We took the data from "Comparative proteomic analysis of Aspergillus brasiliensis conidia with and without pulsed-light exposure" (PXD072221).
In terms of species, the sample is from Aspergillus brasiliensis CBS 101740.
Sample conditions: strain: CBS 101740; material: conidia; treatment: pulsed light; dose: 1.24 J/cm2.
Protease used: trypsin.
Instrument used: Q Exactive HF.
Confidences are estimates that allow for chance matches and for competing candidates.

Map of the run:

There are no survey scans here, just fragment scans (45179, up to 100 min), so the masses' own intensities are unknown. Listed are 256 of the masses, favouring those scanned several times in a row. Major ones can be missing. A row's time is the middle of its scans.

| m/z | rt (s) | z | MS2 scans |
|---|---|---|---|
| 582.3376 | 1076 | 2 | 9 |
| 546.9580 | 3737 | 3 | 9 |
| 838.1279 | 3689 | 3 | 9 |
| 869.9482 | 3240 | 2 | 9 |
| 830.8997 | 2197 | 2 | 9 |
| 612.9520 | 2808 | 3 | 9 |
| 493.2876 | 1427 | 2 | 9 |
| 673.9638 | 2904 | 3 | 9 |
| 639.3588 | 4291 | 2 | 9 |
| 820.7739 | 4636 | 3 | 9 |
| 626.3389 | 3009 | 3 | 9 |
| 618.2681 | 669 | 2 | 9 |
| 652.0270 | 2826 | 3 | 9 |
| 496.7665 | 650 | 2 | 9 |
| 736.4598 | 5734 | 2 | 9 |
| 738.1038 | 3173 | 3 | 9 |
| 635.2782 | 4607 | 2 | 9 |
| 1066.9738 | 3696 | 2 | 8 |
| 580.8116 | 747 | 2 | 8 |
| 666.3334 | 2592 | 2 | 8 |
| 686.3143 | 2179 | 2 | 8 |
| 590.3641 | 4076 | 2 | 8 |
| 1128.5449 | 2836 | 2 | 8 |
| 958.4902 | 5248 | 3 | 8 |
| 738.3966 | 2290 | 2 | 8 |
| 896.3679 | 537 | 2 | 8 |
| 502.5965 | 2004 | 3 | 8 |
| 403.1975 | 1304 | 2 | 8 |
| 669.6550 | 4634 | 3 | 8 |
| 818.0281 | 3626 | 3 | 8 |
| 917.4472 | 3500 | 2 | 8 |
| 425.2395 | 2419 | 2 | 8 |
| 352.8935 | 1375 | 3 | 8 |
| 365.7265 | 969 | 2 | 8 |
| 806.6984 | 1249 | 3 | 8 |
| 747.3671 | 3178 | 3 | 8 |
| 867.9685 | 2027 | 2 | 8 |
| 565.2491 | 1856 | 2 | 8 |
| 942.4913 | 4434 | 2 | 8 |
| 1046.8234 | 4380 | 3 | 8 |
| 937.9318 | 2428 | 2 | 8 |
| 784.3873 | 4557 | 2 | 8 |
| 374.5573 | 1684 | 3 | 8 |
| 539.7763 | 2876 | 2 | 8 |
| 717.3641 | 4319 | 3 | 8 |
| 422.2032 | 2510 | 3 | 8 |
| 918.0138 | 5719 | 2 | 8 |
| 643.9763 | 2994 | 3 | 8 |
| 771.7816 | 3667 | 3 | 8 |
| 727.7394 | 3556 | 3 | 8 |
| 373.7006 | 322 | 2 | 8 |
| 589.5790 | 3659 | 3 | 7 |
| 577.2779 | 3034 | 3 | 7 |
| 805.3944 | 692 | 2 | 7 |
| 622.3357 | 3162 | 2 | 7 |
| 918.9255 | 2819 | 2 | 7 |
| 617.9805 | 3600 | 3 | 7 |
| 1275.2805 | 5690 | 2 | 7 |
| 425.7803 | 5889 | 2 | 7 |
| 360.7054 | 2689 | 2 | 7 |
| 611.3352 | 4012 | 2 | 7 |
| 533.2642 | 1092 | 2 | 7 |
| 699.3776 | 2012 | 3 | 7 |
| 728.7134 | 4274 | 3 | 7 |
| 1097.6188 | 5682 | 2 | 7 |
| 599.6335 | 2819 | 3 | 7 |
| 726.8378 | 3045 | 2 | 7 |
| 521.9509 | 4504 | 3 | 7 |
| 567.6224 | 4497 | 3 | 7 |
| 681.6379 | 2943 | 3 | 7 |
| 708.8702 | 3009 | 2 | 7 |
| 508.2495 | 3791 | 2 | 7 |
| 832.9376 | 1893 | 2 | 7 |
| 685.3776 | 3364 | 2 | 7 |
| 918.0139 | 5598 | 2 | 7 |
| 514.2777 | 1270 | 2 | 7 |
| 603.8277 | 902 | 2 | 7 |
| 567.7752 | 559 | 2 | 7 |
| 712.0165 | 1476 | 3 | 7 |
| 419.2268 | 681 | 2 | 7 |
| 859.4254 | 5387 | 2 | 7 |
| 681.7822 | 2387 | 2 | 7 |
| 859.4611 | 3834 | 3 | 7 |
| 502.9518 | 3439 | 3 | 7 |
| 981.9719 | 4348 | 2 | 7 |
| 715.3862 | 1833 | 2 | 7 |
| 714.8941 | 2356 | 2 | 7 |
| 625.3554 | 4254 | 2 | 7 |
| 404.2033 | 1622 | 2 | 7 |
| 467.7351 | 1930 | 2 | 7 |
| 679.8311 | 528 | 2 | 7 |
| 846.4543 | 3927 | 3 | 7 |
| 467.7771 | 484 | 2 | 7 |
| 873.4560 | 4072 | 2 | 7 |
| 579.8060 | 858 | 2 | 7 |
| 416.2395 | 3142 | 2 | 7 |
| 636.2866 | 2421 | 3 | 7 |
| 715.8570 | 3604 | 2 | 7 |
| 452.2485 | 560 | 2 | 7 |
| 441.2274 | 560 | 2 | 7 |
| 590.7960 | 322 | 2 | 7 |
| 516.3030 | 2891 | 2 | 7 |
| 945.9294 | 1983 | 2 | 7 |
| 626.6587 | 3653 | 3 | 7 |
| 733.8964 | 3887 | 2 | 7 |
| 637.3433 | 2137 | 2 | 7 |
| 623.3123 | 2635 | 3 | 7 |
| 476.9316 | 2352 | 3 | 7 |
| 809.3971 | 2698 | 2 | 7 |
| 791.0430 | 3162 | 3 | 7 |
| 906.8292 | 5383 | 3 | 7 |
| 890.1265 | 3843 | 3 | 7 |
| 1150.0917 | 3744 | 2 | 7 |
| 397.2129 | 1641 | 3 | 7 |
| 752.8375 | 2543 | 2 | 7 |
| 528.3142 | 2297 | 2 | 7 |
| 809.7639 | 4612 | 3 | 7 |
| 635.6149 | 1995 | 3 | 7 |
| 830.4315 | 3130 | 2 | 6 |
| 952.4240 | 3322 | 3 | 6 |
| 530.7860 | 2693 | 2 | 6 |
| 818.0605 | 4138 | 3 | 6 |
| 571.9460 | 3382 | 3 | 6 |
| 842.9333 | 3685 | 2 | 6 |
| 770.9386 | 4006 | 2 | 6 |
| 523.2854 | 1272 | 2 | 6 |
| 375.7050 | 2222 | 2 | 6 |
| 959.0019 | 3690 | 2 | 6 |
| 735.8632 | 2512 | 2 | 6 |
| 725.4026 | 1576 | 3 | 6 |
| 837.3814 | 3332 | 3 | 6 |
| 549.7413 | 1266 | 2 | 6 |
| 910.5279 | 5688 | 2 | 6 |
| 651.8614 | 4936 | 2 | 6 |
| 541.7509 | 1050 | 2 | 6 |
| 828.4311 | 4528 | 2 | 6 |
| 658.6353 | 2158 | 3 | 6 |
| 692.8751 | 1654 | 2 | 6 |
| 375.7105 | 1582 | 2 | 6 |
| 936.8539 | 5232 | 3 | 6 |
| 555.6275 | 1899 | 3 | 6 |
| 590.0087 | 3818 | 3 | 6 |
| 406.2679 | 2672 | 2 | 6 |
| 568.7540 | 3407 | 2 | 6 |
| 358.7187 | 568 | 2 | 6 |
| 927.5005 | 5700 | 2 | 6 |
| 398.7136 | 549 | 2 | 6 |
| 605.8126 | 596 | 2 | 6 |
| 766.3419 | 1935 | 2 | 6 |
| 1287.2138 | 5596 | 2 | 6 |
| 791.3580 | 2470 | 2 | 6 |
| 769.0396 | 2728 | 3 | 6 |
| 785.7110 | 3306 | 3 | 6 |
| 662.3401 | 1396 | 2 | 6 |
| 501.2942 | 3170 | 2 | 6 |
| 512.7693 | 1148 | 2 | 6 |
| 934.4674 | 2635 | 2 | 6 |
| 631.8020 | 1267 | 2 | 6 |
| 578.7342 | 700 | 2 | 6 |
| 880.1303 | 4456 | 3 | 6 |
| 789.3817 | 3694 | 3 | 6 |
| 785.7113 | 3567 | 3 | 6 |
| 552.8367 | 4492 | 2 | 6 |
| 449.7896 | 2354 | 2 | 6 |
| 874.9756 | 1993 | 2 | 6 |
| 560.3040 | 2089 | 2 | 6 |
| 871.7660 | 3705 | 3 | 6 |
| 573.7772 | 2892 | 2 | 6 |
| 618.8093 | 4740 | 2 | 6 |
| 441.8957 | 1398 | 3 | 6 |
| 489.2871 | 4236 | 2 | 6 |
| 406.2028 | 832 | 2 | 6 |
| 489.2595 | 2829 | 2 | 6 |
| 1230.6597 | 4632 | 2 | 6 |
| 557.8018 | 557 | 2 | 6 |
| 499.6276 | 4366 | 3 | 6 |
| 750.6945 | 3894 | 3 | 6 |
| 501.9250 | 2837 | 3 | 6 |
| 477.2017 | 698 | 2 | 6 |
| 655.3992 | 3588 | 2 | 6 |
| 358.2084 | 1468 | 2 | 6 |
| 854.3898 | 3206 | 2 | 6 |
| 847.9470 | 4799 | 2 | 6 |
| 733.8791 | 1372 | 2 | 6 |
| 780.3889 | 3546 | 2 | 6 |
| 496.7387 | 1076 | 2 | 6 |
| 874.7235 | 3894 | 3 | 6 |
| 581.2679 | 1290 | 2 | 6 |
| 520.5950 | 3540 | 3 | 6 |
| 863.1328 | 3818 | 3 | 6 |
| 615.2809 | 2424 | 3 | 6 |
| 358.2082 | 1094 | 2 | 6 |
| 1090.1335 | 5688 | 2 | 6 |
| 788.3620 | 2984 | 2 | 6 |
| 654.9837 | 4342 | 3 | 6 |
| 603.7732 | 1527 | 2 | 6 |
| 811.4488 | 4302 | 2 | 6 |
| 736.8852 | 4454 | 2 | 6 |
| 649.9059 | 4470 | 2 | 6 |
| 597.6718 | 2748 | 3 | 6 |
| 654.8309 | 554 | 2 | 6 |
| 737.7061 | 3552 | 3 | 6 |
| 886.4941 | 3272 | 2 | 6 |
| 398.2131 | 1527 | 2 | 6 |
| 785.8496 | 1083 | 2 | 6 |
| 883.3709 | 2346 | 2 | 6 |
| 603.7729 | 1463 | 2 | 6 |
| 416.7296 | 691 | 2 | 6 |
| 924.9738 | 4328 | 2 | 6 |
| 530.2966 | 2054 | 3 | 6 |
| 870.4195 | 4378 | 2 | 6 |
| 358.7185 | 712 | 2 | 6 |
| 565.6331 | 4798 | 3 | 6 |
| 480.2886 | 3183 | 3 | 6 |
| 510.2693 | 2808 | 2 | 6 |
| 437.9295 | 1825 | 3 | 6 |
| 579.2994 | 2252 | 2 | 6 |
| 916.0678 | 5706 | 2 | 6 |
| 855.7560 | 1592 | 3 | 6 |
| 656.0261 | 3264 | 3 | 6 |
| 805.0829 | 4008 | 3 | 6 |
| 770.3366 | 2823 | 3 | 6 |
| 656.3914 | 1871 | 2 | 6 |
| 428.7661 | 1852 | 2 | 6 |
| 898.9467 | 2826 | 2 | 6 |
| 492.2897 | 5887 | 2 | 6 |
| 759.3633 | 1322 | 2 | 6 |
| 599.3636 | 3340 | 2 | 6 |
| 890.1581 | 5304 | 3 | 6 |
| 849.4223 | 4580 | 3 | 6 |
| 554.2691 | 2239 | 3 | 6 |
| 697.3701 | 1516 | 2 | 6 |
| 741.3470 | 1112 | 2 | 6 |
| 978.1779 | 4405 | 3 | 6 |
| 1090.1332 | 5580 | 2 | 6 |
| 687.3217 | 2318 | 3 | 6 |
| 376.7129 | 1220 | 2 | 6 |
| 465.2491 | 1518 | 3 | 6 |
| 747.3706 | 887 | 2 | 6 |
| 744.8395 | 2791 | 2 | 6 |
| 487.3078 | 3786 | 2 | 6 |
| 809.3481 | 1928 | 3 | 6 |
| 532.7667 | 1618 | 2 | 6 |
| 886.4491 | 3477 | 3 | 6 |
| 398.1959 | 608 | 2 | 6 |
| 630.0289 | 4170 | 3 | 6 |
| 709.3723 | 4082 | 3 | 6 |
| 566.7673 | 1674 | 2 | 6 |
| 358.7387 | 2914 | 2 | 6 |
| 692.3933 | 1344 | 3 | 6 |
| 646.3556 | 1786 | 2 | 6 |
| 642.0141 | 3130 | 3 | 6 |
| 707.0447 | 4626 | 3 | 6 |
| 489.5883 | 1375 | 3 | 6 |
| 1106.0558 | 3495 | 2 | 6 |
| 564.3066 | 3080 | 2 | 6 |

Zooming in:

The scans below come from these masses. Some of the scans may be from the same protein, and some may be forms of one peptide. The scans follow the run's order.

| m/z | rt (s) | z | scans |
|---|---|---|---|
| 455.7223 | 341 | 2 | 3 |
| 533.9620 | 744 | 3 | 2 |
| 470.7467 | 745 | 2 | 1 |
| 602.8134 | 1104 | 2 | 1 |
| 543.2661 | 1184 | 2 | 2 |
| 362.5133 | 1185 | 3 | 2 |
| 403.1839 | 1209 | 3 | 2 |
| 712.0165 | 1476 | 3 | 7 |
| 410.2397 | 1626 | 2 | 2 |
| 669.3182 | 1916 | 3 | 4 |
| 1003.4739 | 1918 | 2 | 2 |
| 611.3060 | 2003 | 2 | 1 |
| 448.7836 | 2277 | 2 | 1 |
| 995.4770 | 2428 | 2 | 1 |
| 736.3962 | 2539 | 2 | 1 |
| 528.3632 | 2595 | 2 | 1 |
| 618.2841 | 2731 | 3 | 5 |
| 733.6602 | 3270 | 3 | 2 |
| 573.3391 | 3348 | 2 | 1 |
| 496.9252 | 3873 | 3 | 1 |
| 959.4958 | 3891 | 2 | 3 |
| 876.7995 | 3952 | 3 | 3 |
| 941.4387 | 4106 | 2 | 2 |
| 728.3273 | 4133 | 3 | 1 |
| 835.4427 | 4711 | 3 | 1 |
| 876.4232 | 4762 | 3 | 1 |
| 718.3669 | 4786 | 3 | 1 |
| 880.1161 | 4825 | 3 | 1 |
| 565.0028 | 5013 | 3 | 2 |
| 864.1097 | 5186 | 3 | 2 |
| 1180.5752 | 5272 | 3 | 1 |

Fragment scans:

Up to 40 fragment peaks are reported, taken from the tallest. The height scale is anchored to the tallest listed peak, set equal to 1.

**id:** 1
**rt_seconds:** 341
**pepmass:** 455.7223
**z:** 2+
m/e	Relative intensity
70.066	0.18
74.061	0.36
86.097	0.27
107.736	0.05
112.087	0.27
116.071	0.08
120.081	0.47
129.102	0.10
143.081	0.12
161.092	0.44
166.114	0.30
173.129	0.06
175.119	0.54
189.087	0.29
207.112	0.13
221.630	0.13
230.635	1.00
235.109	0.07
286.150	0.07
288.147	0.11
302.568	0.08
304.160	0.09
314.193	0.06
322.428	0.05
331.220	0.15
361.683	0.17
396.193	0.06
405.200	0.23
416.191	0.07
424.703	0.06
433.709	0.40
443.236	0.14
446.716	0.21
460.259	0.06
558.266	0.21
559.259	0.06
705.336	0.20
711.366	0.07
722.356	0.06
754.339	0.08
Interpreted peaks: y1 = 175.12, y2 = 331.22, y3 = 460.26, y4++ = 288.15, y5 = 722.36, y5++ = 361.68, y6++ = 405.20, b2 = 189.09, y2-NH3 = 314.19, y3-NH3 = 443.24, y4-NH3 = 558.27, y5-NH3 = 705.34, y6-H2O++ = 396.19, a1 = 74.06, a2 = 161.09, p-H2O++ = 446.72, internal-SF-CO = 207.11, internal-SF = 235.11, internal-ER = 286.15, imm R-NH3 = 112.09, imm F = 120.08
Plausible peptides:
1. TSFDERR (firm)

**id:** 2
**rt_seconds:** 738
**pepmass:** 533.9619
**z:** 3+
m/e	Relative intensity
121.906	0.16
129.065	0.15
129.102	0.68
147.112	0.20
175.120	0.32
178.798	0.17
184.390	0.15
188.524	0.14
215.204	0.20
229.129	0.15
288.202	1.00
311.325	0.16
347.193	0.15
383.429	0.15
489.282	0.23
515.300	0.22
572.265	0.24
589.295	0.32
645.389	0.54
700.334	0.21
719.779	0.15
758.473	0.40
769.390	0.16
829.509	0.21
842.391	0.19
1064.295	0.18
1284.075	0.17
Interpreted peaks: y1 = 147.11, y5 = 645.39, y6 = 758.47, y7 = 829.51, b5 = 572.27, b8 = 842.39, y1-H2O = 129.10
Plausible peptides:
1. KEEQGQAAIEQIKK (good)

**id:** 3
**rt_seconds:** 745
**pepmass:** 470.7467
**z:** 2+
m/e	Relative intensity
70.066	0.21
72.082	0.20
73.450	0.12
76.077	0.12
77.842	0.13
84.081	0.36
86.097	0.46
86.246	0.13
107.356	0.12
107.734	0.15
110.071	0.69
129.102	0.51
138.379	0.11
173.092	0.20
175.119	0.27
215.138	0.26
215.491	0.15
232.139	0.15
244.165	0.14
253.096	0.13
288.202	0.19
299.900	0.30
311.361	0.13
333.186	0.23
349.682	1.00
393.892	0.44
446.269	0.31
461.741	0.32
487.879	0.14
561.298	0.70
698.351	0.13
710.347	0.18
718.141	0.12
Interpreted peaks: y1 = 175.12, y2 = 232.14, y3 = 333.19, y4 = 446.27, y5 = 561.30, y6 = 698.35, y6++ = 349.68, a2 = 215.14, p-H2O++ = 461.74, imm L/I = 86.10, imm H = 110.07
Plausible peptides:
1. EIHDLTGR (firm)

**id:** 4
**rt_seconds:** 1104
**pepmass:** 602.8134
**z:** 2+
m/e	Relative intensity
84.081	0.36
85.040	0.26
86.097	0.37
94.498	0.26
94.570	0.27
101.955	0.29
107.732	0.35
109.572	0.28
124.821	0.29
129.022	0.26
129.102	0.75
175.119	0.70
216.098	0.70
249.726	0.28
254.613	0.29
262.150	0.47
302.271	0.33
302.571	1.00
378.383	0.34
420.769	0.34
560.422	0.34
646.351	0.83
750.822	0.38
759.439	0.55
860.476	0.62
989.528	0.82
Interpreted peaks: y1 = 175.12, y6 = 646.35, y7 = 759.44, y9 = 989.53, b2 = 216.10, imm L/I = 86.10
Plausible peptides:
1. NTETLTTTAPR (firm)

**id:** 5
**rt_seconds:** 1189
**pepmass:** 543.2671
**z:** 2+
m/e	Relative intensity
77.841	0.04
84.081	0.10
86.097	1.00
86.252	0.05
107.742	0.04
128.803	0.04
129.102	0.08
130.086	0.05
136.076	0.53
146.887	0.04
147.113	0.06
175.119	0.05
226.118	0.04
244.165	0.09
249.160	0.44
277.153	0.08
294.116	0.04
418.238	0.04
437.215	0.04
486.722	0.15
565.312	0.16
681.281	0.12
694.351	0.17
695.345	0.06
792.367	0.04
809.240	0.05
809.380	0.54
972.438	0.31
Interpreted peaks: y1 = 147.11, y3 = 418.24, y4 = 565.31, y5 = 694.35, y6 = 809.38, y7 = 972.44, y7++ = 486.72, b2 = 277.15, y1-H2O = 129.10, y1-NH3 = 130.09, a2 = 249.16, imm K-NH3 = 84.08, imm L/I = 86.10, imm Y = 136.08
Plausible peptides:
1. IYDEFRDK (firm)

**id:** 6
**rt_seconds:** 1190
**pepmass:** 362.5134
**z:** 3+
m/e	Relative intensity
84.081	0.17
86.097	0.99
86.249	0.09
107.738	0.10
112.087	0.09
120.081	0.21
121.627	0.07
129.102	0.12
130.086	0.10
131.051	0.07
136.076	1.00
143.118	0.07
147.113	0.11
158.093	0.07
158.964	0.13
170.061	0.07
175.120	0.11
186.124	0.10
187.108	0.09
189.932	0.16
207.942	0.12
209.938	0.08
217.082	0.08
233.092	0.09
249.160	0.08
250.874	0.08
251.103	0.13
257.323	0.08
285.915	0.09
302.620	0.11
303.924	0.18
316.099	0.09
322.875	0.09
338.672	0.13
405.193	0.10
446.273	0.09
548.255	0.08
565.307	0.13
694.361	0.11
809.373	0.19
The same neutral mass as scan 5, at another charge and at about the same time. The peaks in common include scan 5's y1, y4, y5 and y6.
Interpreted peaks: y1 = 147.11, y4 = 565.31, y5 = 694.36, y6 = 809.37, y6++ = 405.19, y1-H2O = 129.10, y1-NH3 = 130.09, y5-H2O++ = 338.67, a2 = 249.16, imm K-NH3 = 84.08, imm L/I = 86.10, imm R-NH3 = 112.09, imm F = 120.08, imm Y = 136.08
Plausible peptides:
1. IYDEFRDK (good)

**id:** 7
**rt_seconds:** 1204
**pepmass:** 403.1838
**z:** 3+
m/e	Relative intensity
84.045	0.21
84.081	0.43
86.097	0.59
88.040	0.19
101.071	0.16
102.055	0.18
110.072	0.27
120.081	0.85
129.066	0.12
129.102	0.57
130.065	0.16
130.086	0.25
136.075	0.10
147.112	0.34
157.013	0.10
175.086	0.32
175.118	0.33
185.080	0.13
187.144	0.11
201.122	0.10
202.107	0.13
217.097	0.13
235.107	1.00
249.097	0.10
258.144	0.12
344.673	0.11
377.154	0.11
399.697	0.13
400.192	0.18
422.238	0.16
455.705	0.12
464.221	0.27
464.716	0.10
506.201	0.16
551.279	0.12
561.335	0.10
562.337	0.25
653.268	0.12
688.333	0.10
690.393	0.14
Interpreted peaks: y1 = 147.11, y3 = 422.24, y4 = 551.28, y5 = 688.33, y5++ = 344.67, y1-H2O = 129.10, y1-NH3 = 130.09, y2-NH3 = 258.14, y6-H2O++ = 399.70, y6-NH3++ = 400.19, y7-H2O++ = 464.22, a1 = 88.04, a2 = 235.11, imm E-H2O = 84.05, imm K-NH3 = 84.08, imm Q = 101.07, imm E = 102.06, imm H = 110.07, imm F = 120.08
Plausible peptides:
1. DFEQHEFQK (firm)

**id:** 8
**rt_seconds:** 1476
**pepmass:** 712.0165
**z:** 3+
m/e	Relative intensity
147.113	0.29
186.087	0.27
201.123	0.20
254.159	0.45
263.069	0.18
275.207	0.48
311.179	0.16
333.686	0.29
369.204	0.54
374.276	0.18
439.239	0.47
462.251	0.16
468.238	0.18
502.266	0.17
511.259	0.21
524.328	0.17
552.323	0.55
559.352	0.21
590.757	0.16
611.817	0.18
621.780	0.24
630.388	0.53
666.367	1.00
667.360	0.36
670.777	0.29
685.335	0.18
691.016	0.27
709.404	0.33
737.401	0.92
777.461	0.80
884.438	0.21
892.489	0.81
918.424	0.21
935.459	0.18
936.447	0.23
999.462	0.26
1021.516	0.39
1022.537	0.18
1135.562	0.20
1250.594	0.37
Interpreted peaks: y1 = 147.11, y2 = 275.21, y3 = 374.28, y5 = 559.35, y6 = 630.39, y7 = 777.46, y8 = 892.49, y9 = 1021.52, y9++ = 511.26, y10 = 1135.56, y11 = 1250.59, b2 = 254.16, b3 = 311.18, b4 = 439.24, b5 = 552.32, b6 = 666.37, b6++ = 333.69, b7 = 737.40, b7++ = 369.20, b8 = 884.44, b9 = 999.46, b11++ = 621.78, y9-H2O++ = 502.27, b9-CH4SO = 935.46, b12-NH3++ = 670.78, a5 = 524.33, a7 = 709.40, internal-GQ = 186.09, internal-M[Oxidation]D = 263.07
Plausible peptides:
1. RPGQINAM[Oxidation]DNEDFANAVKK (firm)

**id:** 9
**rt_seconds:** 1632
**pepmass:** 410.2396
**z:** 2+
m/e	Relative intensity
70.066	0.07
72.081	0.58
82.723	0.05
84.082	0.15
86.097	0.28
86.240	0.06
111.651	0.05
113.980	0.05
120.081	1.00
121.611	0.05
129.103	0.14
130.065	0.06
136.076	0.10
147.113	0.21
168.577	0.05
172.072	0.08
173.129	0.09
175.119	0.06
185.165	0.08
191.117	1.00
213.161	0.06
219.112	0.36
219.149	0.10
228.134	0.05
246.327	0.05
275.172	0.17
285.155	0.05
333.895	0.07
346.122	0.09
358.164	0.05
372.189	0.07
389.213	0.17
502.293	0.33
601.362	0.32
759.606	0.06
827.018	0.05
Interpreted peaks: y1 = 147.11, y3 = 275.17, y4 = 389.21, y5 = 502.29, y6 = 601.36, b2 = 219.11, y1-H2O = 129.10, y4-NH3 = 372.19, a2 = 191.12, internal-NG = 172.07, internal-VL-CO = 185.17, internal-VL = 213.16, internal-LN = 228.13, internal-LNG = 285.16, imm V = 72.08, imm K-NH3 = 84.08, imm L/I = 86.10, imm F = 120.08
Plausible peptides:
1. AFVLNGAK (firm)

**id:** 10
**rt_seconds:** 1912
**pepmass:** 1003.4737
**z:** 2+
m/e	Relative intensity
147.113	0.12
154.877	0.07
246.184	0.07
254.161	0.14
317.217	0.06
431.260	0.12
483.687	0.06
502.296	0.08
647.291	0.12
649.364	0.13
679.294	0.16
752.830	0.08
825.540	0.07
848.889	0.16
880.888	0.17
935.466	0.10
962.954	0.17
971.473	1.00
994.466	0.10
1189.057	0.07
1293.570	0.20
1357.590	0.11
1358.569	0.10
Against scan 8, the neutral mass is about 128.09 Da lighter. Recurring here: scan 8's b2 and y1. Moved by the same mass: scan 8's y3 to 246.18 (y2 here), y5 to 431.26 (y4 here), y6 to 502.30 (y5 here), y7 to 649.36 (y6 here).
Interpreted peaks: y1 = 147.11, y2 = 246.18, y3 = 317.22, y4 = 431.26, y5 = 502.30, y6 = 649.36, b2 = 254.16, b12 = 1357.59, b12++ = 679.29, b13++ = 752.83, b16++ = 880.89, b9-CH4SO = 935.47, p-CH4SO++ = 971.47, p-H2O++ = 994.47
Plausible peptides:
1. RPGQINAM[Oxidation]DNEDFANAVK (good)

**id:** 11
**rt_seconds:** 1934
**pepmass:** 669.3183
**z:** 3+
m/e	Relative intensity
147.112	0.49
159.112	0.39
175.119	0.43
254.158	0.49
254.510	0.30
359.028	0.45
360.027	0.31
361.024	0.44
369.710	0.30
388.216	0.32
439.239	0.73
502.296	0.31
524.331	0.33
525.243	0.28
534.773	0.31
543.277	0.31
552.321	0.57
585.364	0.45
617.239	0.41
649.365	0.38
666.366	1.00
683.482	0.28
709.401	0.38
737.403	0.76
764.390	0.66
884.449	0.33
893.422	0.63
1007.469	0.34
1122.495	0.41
Same neutral mass as scan 10, in a different charge state and at about the same time. Shared peaks include that scan's b2, y1, y5 and y6.
Interpreted peaks: y1 = 147.11, y3++ = 159.11, y5 = 502.30, y6 = 649.37, y7 = 764.39, y8 = 893.42, y9 = 1007.47, y10 = 1122.50, b2 = 254.16, b4 = 439.24, b5 = 552.32, b6 = 666.37, b7 = 737.40, b8 = 884.45, a5 = 524.33
Plausible peptides:
1. RPGQINAM[Oxidation]DNEDFANAVK (firm)

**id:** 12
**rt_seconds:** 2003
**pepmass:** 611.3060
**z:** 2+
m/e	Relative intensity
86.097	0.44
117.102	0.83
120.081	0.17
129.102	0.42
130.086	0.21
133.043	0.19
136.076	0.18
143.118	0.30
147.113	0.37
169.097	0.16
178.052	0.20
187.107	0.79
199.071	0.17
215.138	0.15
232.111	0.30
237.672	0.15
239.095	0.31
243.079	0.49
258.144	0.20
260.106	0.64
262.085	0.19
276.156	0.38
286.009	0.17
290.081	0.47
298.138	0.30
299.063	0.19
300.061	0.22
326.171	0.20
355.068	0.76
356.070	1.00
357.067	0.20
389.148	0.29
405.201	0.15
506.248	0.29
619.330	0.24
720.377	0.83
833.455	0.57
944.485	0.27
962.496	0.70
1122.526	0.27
Interpreted peaks: y1 = 147.11, y2 = 276.16, y3 = 405.20, y4 = 506.25, y5 = 619.33, y6 = 720.38, y7 = 833.46, y8 = 962.50, y9 = 1122.53, b2 = 260.11, b3 = 389.15, y1-H2O = 129.10, y1-NH3 = 130.09, y2-H2O = 258.14, y8-H2O = 944.49, a2 = 232.11, internal-IT = 215.14, internal-C[Carbamidomethyl]E-CO = 262.09, internal-C[Carbamidomethyl]E = 290.08, imm L/I = 86.10, imm C(cam) = 133.04
Plausible peptides:
1. VC[Carbamidomethyl]EITLTEEK (firm)

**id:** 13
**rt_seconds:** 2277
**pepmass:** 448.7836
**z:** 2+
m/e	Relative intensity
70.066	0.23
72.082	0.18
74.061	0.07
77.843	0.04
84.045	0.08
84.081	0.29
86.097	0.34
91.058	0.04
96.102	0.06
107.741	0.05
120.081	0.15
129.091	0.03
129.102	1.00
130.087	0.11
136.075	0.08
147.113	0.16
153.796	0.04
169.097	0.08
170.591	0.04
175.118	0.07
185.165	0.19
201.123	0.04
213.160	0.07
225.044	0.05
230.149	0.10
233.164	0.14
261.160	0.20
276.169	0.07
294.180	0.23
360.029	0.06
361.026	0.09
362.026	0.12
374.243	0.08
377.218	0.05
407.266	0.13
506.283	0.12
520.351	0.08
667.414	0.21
Interpreted peaks: y1 = 147.11, y2 = 294.18, y3 = 407.27, y4 = 520.35, y5 = 667.41, b2 = 230.15, b3 = 377.22, y1-H2O = 129.10, y1-NH3 = 130.09, y2-H2O = 276.17, a1 = 74.06, internal-FII = 374.24, imm K-NH3 = 84.08, imm L/I = 86.10, imm F = 120.08
Plausible peptides:
1. TKFIIFK (good)

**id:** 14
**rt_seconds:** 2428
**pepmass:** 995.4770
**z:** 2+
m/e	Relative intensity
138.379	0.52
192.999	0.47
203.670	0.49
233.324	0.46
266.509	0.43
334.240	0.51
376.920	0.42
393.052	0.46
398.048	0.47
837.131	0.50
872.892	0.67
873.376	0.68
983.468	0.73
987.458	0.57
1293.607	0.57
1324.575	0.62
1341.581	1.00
Interpreted peaks: y12 = 1324.58, b9 = 983.47, b12 = 1341.58, b16++ = 872.89
Plausible peptides:
1. RPGQINAMDNEDFANAVK (tentative)

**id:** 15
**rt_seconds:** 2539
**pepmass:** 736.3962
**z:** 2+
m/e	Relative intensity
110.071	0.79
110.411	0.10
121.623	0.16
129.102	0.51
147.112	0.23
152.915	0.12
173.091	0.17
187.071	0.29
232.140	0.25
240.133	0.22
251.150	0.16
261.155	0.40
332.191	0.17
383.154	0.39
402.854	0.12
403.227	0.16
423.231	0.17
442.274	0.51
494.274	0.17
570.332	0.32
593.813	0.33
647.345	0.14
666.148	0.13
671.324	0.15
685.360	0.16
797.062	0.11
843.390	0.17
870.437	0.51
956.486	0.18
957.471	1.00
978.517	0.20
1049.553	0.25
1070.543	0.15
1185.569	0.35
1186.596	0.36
Interpreted peaks: y1 = 147.11, y2 = 261.16, y3 = 332.19, y4 = 403.23, y9 = 978.52, y10 = 1049.55, y11 = 1186.60, y11++ = 593.81, b2 = 173.09, b4 = 423.23, b5 = 494.27, b8 = 843.39, b9 = 956.49, y1-H2O = 129.10, imm H = 110.07
Plausible peptides:
1. TAIHAYADLIAANK (firm)
Further peaks fit a co-eluting peptide: EGVDLSGQDQPLGR, charge 2, m/z 735.86; its peaks: b2 = 187.07, y2 = 232.14, y4 = 442.27, y5 = 570.33, y6 = 685.36, y8 = 870.44, y9 = 957.47

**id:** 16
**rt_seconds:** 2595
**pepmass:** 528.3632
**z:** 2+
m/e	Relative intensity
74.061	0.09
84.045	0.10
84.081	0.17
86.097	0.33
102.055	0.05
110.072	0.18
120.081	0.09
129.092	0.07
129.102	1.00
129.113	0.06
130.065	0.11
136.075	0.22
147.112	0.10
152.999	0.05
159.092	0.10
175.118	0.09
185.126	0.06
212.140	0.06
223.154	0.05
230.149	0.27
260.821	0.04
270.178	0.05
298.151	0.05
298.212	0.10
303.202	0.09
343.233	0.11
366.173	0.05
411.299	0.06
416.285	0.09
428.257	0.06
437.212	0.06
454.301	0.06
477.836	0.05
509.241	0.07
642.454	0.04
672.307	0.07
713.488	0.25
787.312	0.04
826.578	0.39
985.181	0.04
Interpreted peaks: y1 = 147.11, y3 = 303.20, y4 = 416.29, y6 = 642.45, y7 = 713.49, y8 = 826.58, y9++ = 477.84, b2 = 230.15, b3 = 343.23, y1-H2O = 129.10, b2-H2O = 212.14, a1 = 74.06, internal-LGV = 270.18, internal-LAI = 298.21, imm K-NH3 = 84.08, imm L/I = 86.10
Plausible peptides:
1. TKLAIILGVK (firm)

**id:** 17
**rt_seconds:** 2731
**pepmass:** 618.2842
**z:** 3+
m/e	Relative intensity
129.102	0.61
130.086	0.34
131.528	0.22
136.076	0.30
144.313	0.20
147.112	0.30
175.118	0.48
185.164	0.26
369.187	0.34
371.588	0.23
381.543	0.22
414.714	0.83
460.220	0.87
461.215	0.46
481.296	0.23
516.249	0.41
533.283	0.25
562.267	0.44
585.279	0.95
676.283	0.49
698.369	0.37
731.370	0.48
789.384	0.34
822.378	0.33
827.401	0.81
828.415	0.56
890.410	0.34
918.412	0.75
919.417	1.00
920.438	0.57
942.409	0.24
Interpreted peaks: nothing assigned
Plausible peptides: no confident match

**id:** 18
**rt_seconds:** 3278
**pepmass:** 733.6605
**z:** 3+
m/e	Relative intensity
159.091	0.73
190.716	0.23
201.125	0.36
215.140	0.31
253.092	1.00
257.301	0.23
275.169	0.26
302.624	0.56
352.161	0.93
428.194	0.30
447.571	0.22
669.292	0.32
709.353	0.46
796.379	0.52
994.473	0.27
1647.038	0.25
Interpreted peaks: y2 = 275.17, y6 = 709.35, y7 = 796.38, b2 = 253.09, b3 = 352.16, b6 = 669.29, b7++ = 428.19, imm W = 159.09
Plausible peptides:
1. DHVPGYWC[Carbamidomethyl]LM[Oxidation]QSYEAAQK (good)

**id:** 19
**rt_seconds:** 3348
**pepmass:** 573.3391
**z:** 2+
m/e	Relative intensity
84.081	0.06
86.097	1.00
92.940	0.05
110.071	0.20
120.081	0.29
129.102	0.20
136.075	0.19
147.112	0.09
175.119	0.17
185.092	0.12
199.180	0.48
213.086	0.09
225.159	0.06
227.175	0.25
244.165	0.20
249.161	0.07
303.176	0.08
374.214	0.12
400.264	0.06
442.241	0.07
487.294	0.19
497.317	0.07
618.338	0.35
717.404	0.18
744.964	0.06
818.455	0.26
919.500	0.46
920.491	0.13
Interpreted peaks: y1 = 175.12, y3 = 303.18, y4 = 374.21, y5 = 487.29, y6 = 618.34, y7 = 717.40, y8 = 818.46, y9 = 919.50, b2 = 227.18, a2 = 199.18, imm L/I = 86.10
Plausible peptides:
1. LLTTVMLAAGR (firm)

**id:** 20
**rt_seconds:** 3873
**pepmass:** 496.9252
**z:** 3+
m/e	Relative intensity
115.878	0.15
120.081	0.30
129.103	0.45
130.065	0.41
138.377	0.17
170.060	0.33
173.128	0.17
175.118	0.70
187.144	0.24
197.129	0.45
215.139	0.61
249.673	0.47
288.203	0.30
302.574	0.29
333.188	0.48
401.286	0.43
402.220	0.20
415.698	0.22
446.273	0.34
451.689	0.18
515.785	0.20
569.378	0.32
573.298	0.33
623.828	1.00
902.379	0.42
Interpreted peaks: y1 = 175.12, y2 = 288.20, y3 = 401.29, y4++ = 249.67, y5 = 569.38, y7++ = 402.22, y9++ = 515.79, y10++ = 573.30, y11++ = 623.83, b8-H2O = 902.38, a2 = 215.14
Plausible peptides:
1. EITDNLPDAPLIR + a sodium ion in place of a proton (+21.982 Da) (site open) (good)

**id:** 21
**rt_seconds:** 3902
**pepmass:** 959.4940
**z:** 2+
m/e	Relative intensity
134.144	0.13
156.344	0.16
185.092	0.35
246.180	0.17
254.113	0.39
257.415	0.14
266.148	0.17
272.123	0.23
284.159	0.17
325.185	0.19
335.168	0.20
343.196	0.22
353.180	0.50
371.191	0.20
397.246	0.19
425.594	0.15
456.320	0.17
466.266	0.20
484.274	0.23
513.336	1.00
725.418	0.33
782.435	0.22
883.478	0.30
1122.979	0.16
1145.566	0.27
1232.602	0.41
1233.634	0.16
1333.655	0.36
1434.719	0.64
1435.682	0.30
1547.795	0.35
Interpreted peaks: y2 = 246.18, y4 = 456.32, y5 = 513.34, y7 = 725.42, y8 = 782.44, y9 = 883.48, y11 = 1145.57, y12 = 1232.60, y13 = 1333.66, y14 = 1434.72, y15 = 1547.80, b2 = 185.09, b3 = 272.12, b4 = 371.19, b5 = 484.27, b3-H2O = 254.11, b4-H2O = 353.18, b5-H2O = 466.27, a4 = 343.20, internal-PSV-H2O = 266.15, internal-PSV = 284.16
Plausible peptides:
1. SPSVLTTSFDTGPN[Deamidated]GPIVK (firm)

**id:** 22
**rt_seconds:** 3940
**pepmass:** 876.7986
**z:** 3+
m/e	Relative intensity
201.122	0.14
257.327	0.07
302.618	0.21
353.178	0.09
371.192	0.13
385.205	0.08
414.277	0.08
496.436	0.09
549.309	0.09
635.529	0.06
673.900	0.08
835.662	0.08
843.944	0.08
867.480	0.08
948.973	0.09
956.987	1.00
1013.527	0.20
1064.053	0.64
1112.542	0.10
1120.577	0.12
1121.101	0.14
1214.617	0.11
Interpreted peaks: nothing assigned
Plausible peptides: no confident match

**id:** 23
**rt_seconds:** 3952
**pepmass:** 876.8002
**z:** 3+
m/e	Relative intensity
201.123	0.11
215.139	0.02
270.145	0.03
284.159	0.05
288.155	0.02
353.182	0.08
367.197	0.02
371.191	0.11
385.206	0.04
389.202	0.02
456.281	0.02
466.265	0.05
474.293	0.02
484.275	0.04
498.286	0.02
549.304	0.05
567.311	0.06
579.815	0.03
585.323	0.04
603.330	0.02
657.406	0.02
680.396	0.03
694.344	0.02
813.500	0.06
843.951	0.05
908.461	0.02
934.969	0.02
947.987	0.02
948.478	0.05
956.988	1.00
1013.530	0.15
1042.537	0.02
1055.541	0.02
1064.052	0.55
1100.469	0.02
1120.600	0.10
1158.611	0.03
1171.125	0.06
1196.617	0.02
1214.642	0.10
Interpreted peaks: nothing assigned
Plausible peptides: no reliable match

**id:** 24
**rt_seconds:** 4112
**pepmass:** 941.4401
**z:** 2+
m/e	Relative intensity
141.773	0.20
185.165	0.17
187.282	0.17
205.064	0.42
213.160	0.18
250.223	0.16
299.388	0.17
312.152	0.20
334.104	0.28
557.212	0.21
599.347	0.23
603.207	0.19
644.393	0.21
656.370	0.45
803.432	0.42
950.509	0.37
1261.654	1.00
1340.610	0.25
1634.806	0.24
Interpreted peaks: y5 = 599.35, y6 = 656.37, y7 = 803.43, y8 = 950.51, y11 = 1261.65, b2 = 205.06, b3 = 334.10, b6-H2O = 603.21, internal-PDV = 312.15
Plausible peptides:
1. M[Oxidation]GEGTEPDVFFGPLQNK (good)

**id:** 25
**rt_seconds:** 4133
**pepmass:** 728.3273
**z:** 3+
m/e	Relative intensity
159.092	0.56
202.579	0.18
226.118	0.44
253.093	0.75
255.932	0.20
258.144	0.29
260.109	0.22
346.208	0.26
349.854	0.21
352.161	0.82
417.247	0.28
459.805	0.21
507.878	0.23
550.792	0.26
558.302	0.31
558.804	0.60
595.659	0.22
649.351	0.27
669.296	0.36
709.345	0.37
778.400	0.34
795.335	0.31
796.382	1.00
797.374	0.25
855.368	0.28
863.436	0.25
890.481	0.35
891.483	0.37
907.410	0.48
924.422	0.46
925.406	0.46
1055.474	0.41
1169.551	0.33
Compared with scan 18, this peptide measures about 16.00 Da lighter. Recurring here: scan 18's b2, b3, b6, y6 and y7.
Interpreted peaks: y3 = 346.21, y4 = 417.25, y6 = 709.35, y7 = 796.38, y9 = 1055.47, b2 = 253.09, b3 = 352.16, b6 = 669.30, b7 = 855.37, y2-NH3 = 258.14, y8-NH3 = 907.41, imm W = 159.09
Plausible peptides:
1. DHVPGYWC[Carbamidomethyl]LMQSYEAAQK (firm)

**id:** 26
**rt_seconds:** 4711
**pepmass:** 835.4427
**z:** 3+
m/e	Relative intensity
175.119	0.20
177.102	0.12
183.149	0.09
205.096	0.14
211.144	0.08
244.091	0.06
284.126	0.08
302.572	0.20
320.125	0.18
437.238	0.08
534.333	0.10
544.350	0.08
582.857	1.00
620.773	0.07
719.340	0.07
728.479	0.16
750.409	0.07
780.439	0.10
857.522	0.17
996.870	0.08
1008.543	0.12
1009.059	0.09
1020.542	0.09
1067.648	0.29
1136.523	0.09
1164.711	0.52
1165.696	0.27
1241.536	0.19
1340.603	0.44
Interpreted peaks: y1 = 175.12, y4 = 544.35, y6 = 728.48, y7 = 857.52, y9 = 1067.65, y9++ = 534.33, y10 = 1164.71, y10++ = 582.86, b2 = 205.10, b3 = 320.13, b12 = 1241.54, b13 = 1340.60, b14++ = 719.34, a2 = 177.10, internal-PL-CO = 183.15, internal-PL = 211.14, internal-PPLE = 437.24
Plausible peptides:
1. GFDIDGVEGHDVVPPLEAILQKR (good)

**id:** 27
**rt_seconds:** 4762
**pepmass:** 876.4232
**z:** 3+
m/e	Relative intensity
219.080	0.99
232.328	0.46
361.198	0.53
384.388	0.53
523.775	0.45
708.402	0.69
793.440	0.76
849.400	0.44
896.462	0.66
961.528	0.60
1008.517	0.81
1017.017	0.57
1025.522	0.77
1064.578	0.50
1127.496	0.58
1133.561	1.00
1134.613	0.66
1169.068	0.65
Interpreted peaks: y2 = 361.20, y20++ = 1169.07, b2 = 219.08, b21++ = 1133.56
Plausible peptides:
1. M[Oxidation]AAAGC[Carbamidomethyl]QLLNWAAVAAEIHRDWR via the M+1 peak (speculative)
2. M[Oxidation]AAAGC[Carbamidomethyl]QLLN[Deamidated]WAAVAAEIHRDWR (speculative)
3. M[Oxidation]AAAGC[Carbamidomethyl]Q[Deamidated]LLNWAAVAAEIHRDWR (speculative)

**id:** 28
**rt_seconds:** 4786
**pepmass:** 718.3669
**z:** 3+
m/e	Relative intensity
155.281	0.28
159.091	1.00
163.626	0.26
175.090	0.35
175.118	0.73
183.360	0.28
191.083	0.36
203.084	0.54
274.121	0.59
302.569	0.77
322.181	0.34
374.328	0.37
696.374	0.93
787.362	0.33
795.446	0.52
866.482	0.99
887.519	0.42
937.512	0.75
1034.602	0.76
Interpreted peaks: y1 = 175.12, y6 = 696.37, y7 = 795.45, y8 = 866.48, y9 = 937.51, b2 = 203.08, b3 = 274.12, a2 = 175.09, imm W = 159.09
Plausible peptides:
1. MAAAGC[Carbamidomethyl]QLLNWAAVAAEIHR (good)

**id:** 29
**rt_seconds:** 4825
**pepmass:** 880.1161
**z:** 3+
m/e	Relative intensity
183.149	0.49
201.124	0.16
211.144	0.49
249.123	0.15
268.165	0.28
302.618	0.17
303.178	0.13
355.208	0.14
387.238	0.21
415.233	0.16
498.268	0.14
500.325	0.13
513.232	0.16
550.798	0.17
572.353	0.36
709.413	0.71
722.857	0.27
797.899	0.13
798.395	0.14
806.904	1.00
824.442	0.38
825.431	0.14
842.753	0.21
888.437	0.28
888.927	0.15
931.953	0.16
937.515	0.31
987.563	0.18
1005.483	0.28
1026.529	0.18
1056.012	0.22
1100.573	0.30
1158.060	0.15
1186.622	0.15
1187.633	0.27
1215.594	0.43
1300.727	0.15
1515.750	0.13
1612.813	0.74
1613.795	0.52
Interpreted peaks: y2 = 303.18, y5 = 572.35, y6 = 709.41, y6++ = 355.21, y7 = 824.44, y8 = 937.52, y9 = 1100.57, y9++ = 550.80, y10 = 1215.59, y12++ = 722.86, y13 = 1515.75, y14 = 1612.81, y14++ = 806.90, y15++ = 888.44, y16++ = 931.95, y17++ = 1005.48, y18++ = 1056.01, y20++ = 1158.06, b2 = 211.14, b9 = 1026.53, y14-H2O++ = 797.90, y14-NH3++ = 798.40, a2 = 183.15, internal-FT = 249.12, internal-PLG = 268.17, internal-PLGF = 415.23, internal-PATQD = 513.23
Plausible peptides:
1. LPLGFTFSYPATQDYIDHGVLQR (firm)

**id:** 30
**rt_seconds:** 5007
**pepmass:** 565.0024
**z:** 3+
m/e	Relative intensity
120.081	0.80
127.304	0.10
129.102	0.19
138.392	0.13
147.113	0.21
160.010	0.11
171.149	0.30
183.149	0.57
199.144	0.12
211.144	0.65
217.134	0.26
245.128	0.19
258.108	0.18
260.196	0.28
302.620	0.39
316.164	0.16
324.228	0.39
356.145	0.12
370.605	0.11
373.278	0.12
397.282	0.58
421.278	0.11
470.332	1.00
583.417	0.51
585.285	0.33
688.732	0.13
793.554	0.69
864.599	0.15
Interpreted peaks: y1 = 147.11, y2 = 260.20, y3 = 373.28, y4 = 470.33, y5 = 583.42, y7 = 793.55, y7++ = 397.28, y8 = 864.60, b2 = 199.14, b5 = 585.29, y1-H2O = 129.10, a2 = 171.15, internal-PI-CO = 183.15, internal-PI = 211.14, internal-PF-CO = 217.13, internal-PF = 245.13, internal-QE = 258.11, internal-PFA = 316.16, internal-PIL = 324.23, internal-EEP = 356.15, internal-PILP = 421.28, imm F = 120.08
Plausible peptides:
1. VVQEEPFAPILPLLK (firm)

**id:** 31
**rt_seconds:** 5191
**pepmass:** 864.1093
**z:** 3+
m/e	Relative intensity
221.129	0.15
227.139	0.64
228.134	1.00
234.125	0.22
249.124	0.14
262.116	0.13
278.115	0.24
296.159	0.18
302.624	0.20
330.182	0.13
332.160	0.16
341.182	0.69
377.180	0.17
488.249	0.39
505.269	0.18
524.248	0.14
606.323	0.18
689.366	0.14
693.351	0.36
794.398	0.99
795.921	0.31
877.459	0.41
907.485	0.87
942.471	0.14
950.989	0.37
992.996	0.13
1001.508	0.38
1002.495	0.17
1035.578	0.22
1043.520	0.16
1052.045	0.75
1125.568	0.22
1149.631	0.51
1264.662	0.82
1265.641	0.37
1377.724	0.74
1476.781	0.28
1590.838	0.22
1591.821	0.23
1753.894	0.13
Interpreted peaks: y4 = 505.27, y5 = 606.32, y6 = 693.35, y7 = 794.40, y8 = 907.49, y9 = 1035.58, y10 = 1149.63, y11 = 1264.66, y12 = 1377.72, y12++ = 689.37, y13 = 1476.78, y14 = 1590.84, y14++ = 795.92, y15 = 1753.89, y15++ = 877.46, y16++ = 950.99, y17++ = 1001.51, y18++ = 1052.05, y19++ = 1125.57, b2 = 227.14, b3 = 341.18, b4 = 488.25, b17++ = 993.00, b18++ = 1043.52, y16-NH3++ = 942.47, internal-FT-CO = 221.13, internal-LN = 228.13, internal-NF-CO = 234.13, internal-FT = 249.12, internal-NF = 262.12, internal-YN = 278.12, internal-YNV = 377.18, internal-FYNV = 524.25
Plausible peptides:
1. [Acetyl]-ALNFTTFYNVIDNKLTSTTQTR (firm)

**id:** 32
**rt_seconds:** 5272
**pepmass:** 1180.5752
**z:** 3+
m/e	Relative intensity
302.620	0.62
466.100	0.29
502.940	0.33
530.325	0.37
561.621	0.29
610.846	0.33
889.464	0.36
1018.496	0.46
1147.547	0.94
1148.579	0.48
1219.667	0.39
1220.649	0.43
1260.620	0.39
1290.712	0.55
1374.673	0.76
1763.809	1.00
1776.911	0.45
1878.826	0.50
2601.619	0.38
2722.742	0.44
Interpreted peaks: y4 = 530.33, y7 = 889.46, y8 = 1018.50, y9 = 1147.55, y10 = 1260.62, y11 = 1374.67, y14 = 1763.81, y15 = 1878.83, b11 = 1219.67, b12 = 1290.71, b16 = 1776.91
Plausible peptides:
1. KPYLLDASFLAAIEEDPYENLEETEELLER (good)

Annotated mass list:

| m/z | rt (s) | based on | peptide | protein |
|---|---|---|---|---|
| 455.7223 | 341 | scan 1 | TSFDERR | aldehyde dehydrogenase (NAD(+)) (A0A1L9UZG1) |
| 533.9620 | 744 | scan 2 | KEEQGQAAIEQIKK | Short-chain dehydrogenase (A0A1L9U3Z2) |
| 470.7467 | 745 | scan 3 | EIHDLTGR | Short-chain dehydrogenase (A0A1L9U3Z2) |
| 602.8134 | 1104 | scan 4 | NTETLTTTAPR | Uncharacterized protein (A0A1L9UW08) |
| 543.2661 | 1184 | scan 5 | IYDEFRDK | aldehyde dehydrogenase (NAD(+)) (A0A1L9UZG1) |
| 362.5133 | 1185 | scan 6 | IYDEFRDK | aldehyde dehydrogenase (NAD(+)) (A0A1L9UZG1) |
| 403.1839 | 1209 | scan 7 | DFEQHEFQK | Isochorismatase-like domain-containing protein (A0A1L9UFA3) |
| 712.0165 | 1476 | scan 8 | RPGQINAM[Oxidation]DNEDFANAVKK | Isochorismatase-like domain-containing protein (A0A1L9UFA3) |
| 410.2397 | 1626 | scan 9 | AFVLNGAK | Short-chain dehydrogenase (A0A1L9U3Z2) |
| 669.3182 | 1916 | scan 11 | RPGQINAM[Oxidation]DNEDFANAVK | Isochorismatase-like domain-containing protein (A0A1L9UFA3) |
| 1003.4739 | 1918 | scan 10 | RPGQINAM[Oxidation]DNEDFANAVK | Isochorismatase-like domain-containing protein (A0A1L9UFA3) |
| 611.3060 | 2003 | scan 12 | VC[Carbamidomethyl]EITLTEEK | Phosphotransferase (A0A1L9UUM8) |
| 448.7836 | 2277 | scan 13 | TKFIIFK | - |
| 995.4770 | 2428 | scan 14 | RPGQINAMDNEDFANAVK (uncertain) | Isochorismatase-like domain-containing protein (A0A1L9UFA3), if the peptide is right |
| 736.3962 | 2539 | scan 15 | TAIHAYADLIAANK | aldehyde dehydrogenase (NAD(+)) (A0A1L9UZG1) |
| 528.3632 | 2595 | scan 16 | TKLAIILGVK | Short-chain dehydrogenase (A0A1L9U3Z2) |
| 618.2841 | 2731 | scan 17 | unassigned | - |
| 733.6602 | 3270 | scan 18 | DHVPGYWC[Carbamidomethyl]LM[Oxidation]QSYEAAQK | Isochorismatase-like domain-containing protein (A0A1L9UFA3) |
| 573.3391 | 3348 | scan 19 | LLTTVMLAAGR | Short-chain dehydrogenase (A0A1L9U3Z2) |
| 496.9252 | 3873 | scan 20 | EITDNLPDAPLIR plus a sodium ion in place of a proton (+21.982 Da), site not determined | Isochorismatase-like domain-containing protein (A0A1L9UFA3) |
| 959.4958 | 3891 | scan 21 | SPSVLTTSFDTGPN[Deamidated]GPIVK | Isochorismatase-like domain-containing protein (A0A1L9UFA3) |
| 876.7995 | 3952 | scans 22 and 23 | unassigned | - |
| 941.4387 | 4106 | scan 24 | M[Oxidation]GEGTEPDVFFGPLQNK | aldehyde dehydrogenase (NAD(+)) (A0A1L9UZG1) |
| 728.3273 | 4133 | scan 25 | DHVPGYWC[Carbamidomethyl]LMQSYEAAQK | Isochorismatase-like domain-containing protein (A0A1L9UFA3) |
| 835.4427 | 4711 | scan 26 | GFDIDGVEGHDVVPPLEAILQKR | Phosphotransferase (A0A1L9UUM8) |
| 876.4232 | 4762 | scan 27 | M[Oxidation]AAAGC[Carbamidomethyl]QLLNWAAVAAEIHRDWR via the M+1 peak (only a guess) | Isochorismatase-like domain-containing protein (A0A1L9UFA3), if the peptide is right |
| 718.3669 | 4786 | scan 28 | MAAAGC[Carbamidomethyl]QLLNWAAVAAEIHR | Isochorismatase-like domain-containing protein (A0A1L9UFA3) |
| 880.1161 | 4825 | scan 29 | LPLGFTFSYPATQDYIDHGVLQR | Phosphotransferase (A0A1L9UUM8) |
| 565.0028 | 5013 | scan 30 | VVQEEPFAPILPLLK | aldehyde dehydrogenase (NAD(+)) (A0A1L9UZG1) |
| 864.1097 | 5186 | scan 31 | [Acetyl]-ALNFTTFYNVIDNKLTSTTQTR | aldehyde dehydrogenase (NAD(+)) (A0A1L9UZG1) |
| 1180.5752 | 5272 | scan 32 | KPYLLDASFLAAIEEDPYENLEETEELLER | Phosphotransferase (A0A1L9UUM8) |

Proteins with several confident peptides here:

- Scans 1, 5, 6, 15, 24, 30 and 31: 6 peptides of aldehyde dehydrogenase (NAD(+)) (ASPBRDRAFT_50012, A0A1L9UZG1). These scans cover residues 2-23, 62-82, 291-298, 308-324 and 372-386 of its 473 residues.
- Scans 2, 3, 9, 16 and 19: 5 peptides of Short-chain dehydrogenase (ASPBRDRAFT_163630, A0A1L9U3Z2). These scans cover residues 14-21, 39-46, 53-66, 195-204 and 248-258 of its 332 residues.
- Scans 7, 8, 10, 11, 18, 20, 21, 25 and 28: 7 peptides of Isochorismatase-like domain-containing protein (ASPBRDRAFT_66469, A0A1L9UFA3). These scans cover residues 30-38, 52-102, 155-174 and 189-206 of its 209 residues. Scans 14 and 27 may belong here too.
- Scans 12, 26, 29 and 32: 4 peptides of Phosphotransferase (ASPBRDRAFT_37727, A0A1L9UUM8). These scans cover residues 94-103, 151-173, 177-199 and 337-366 of its 490 residues.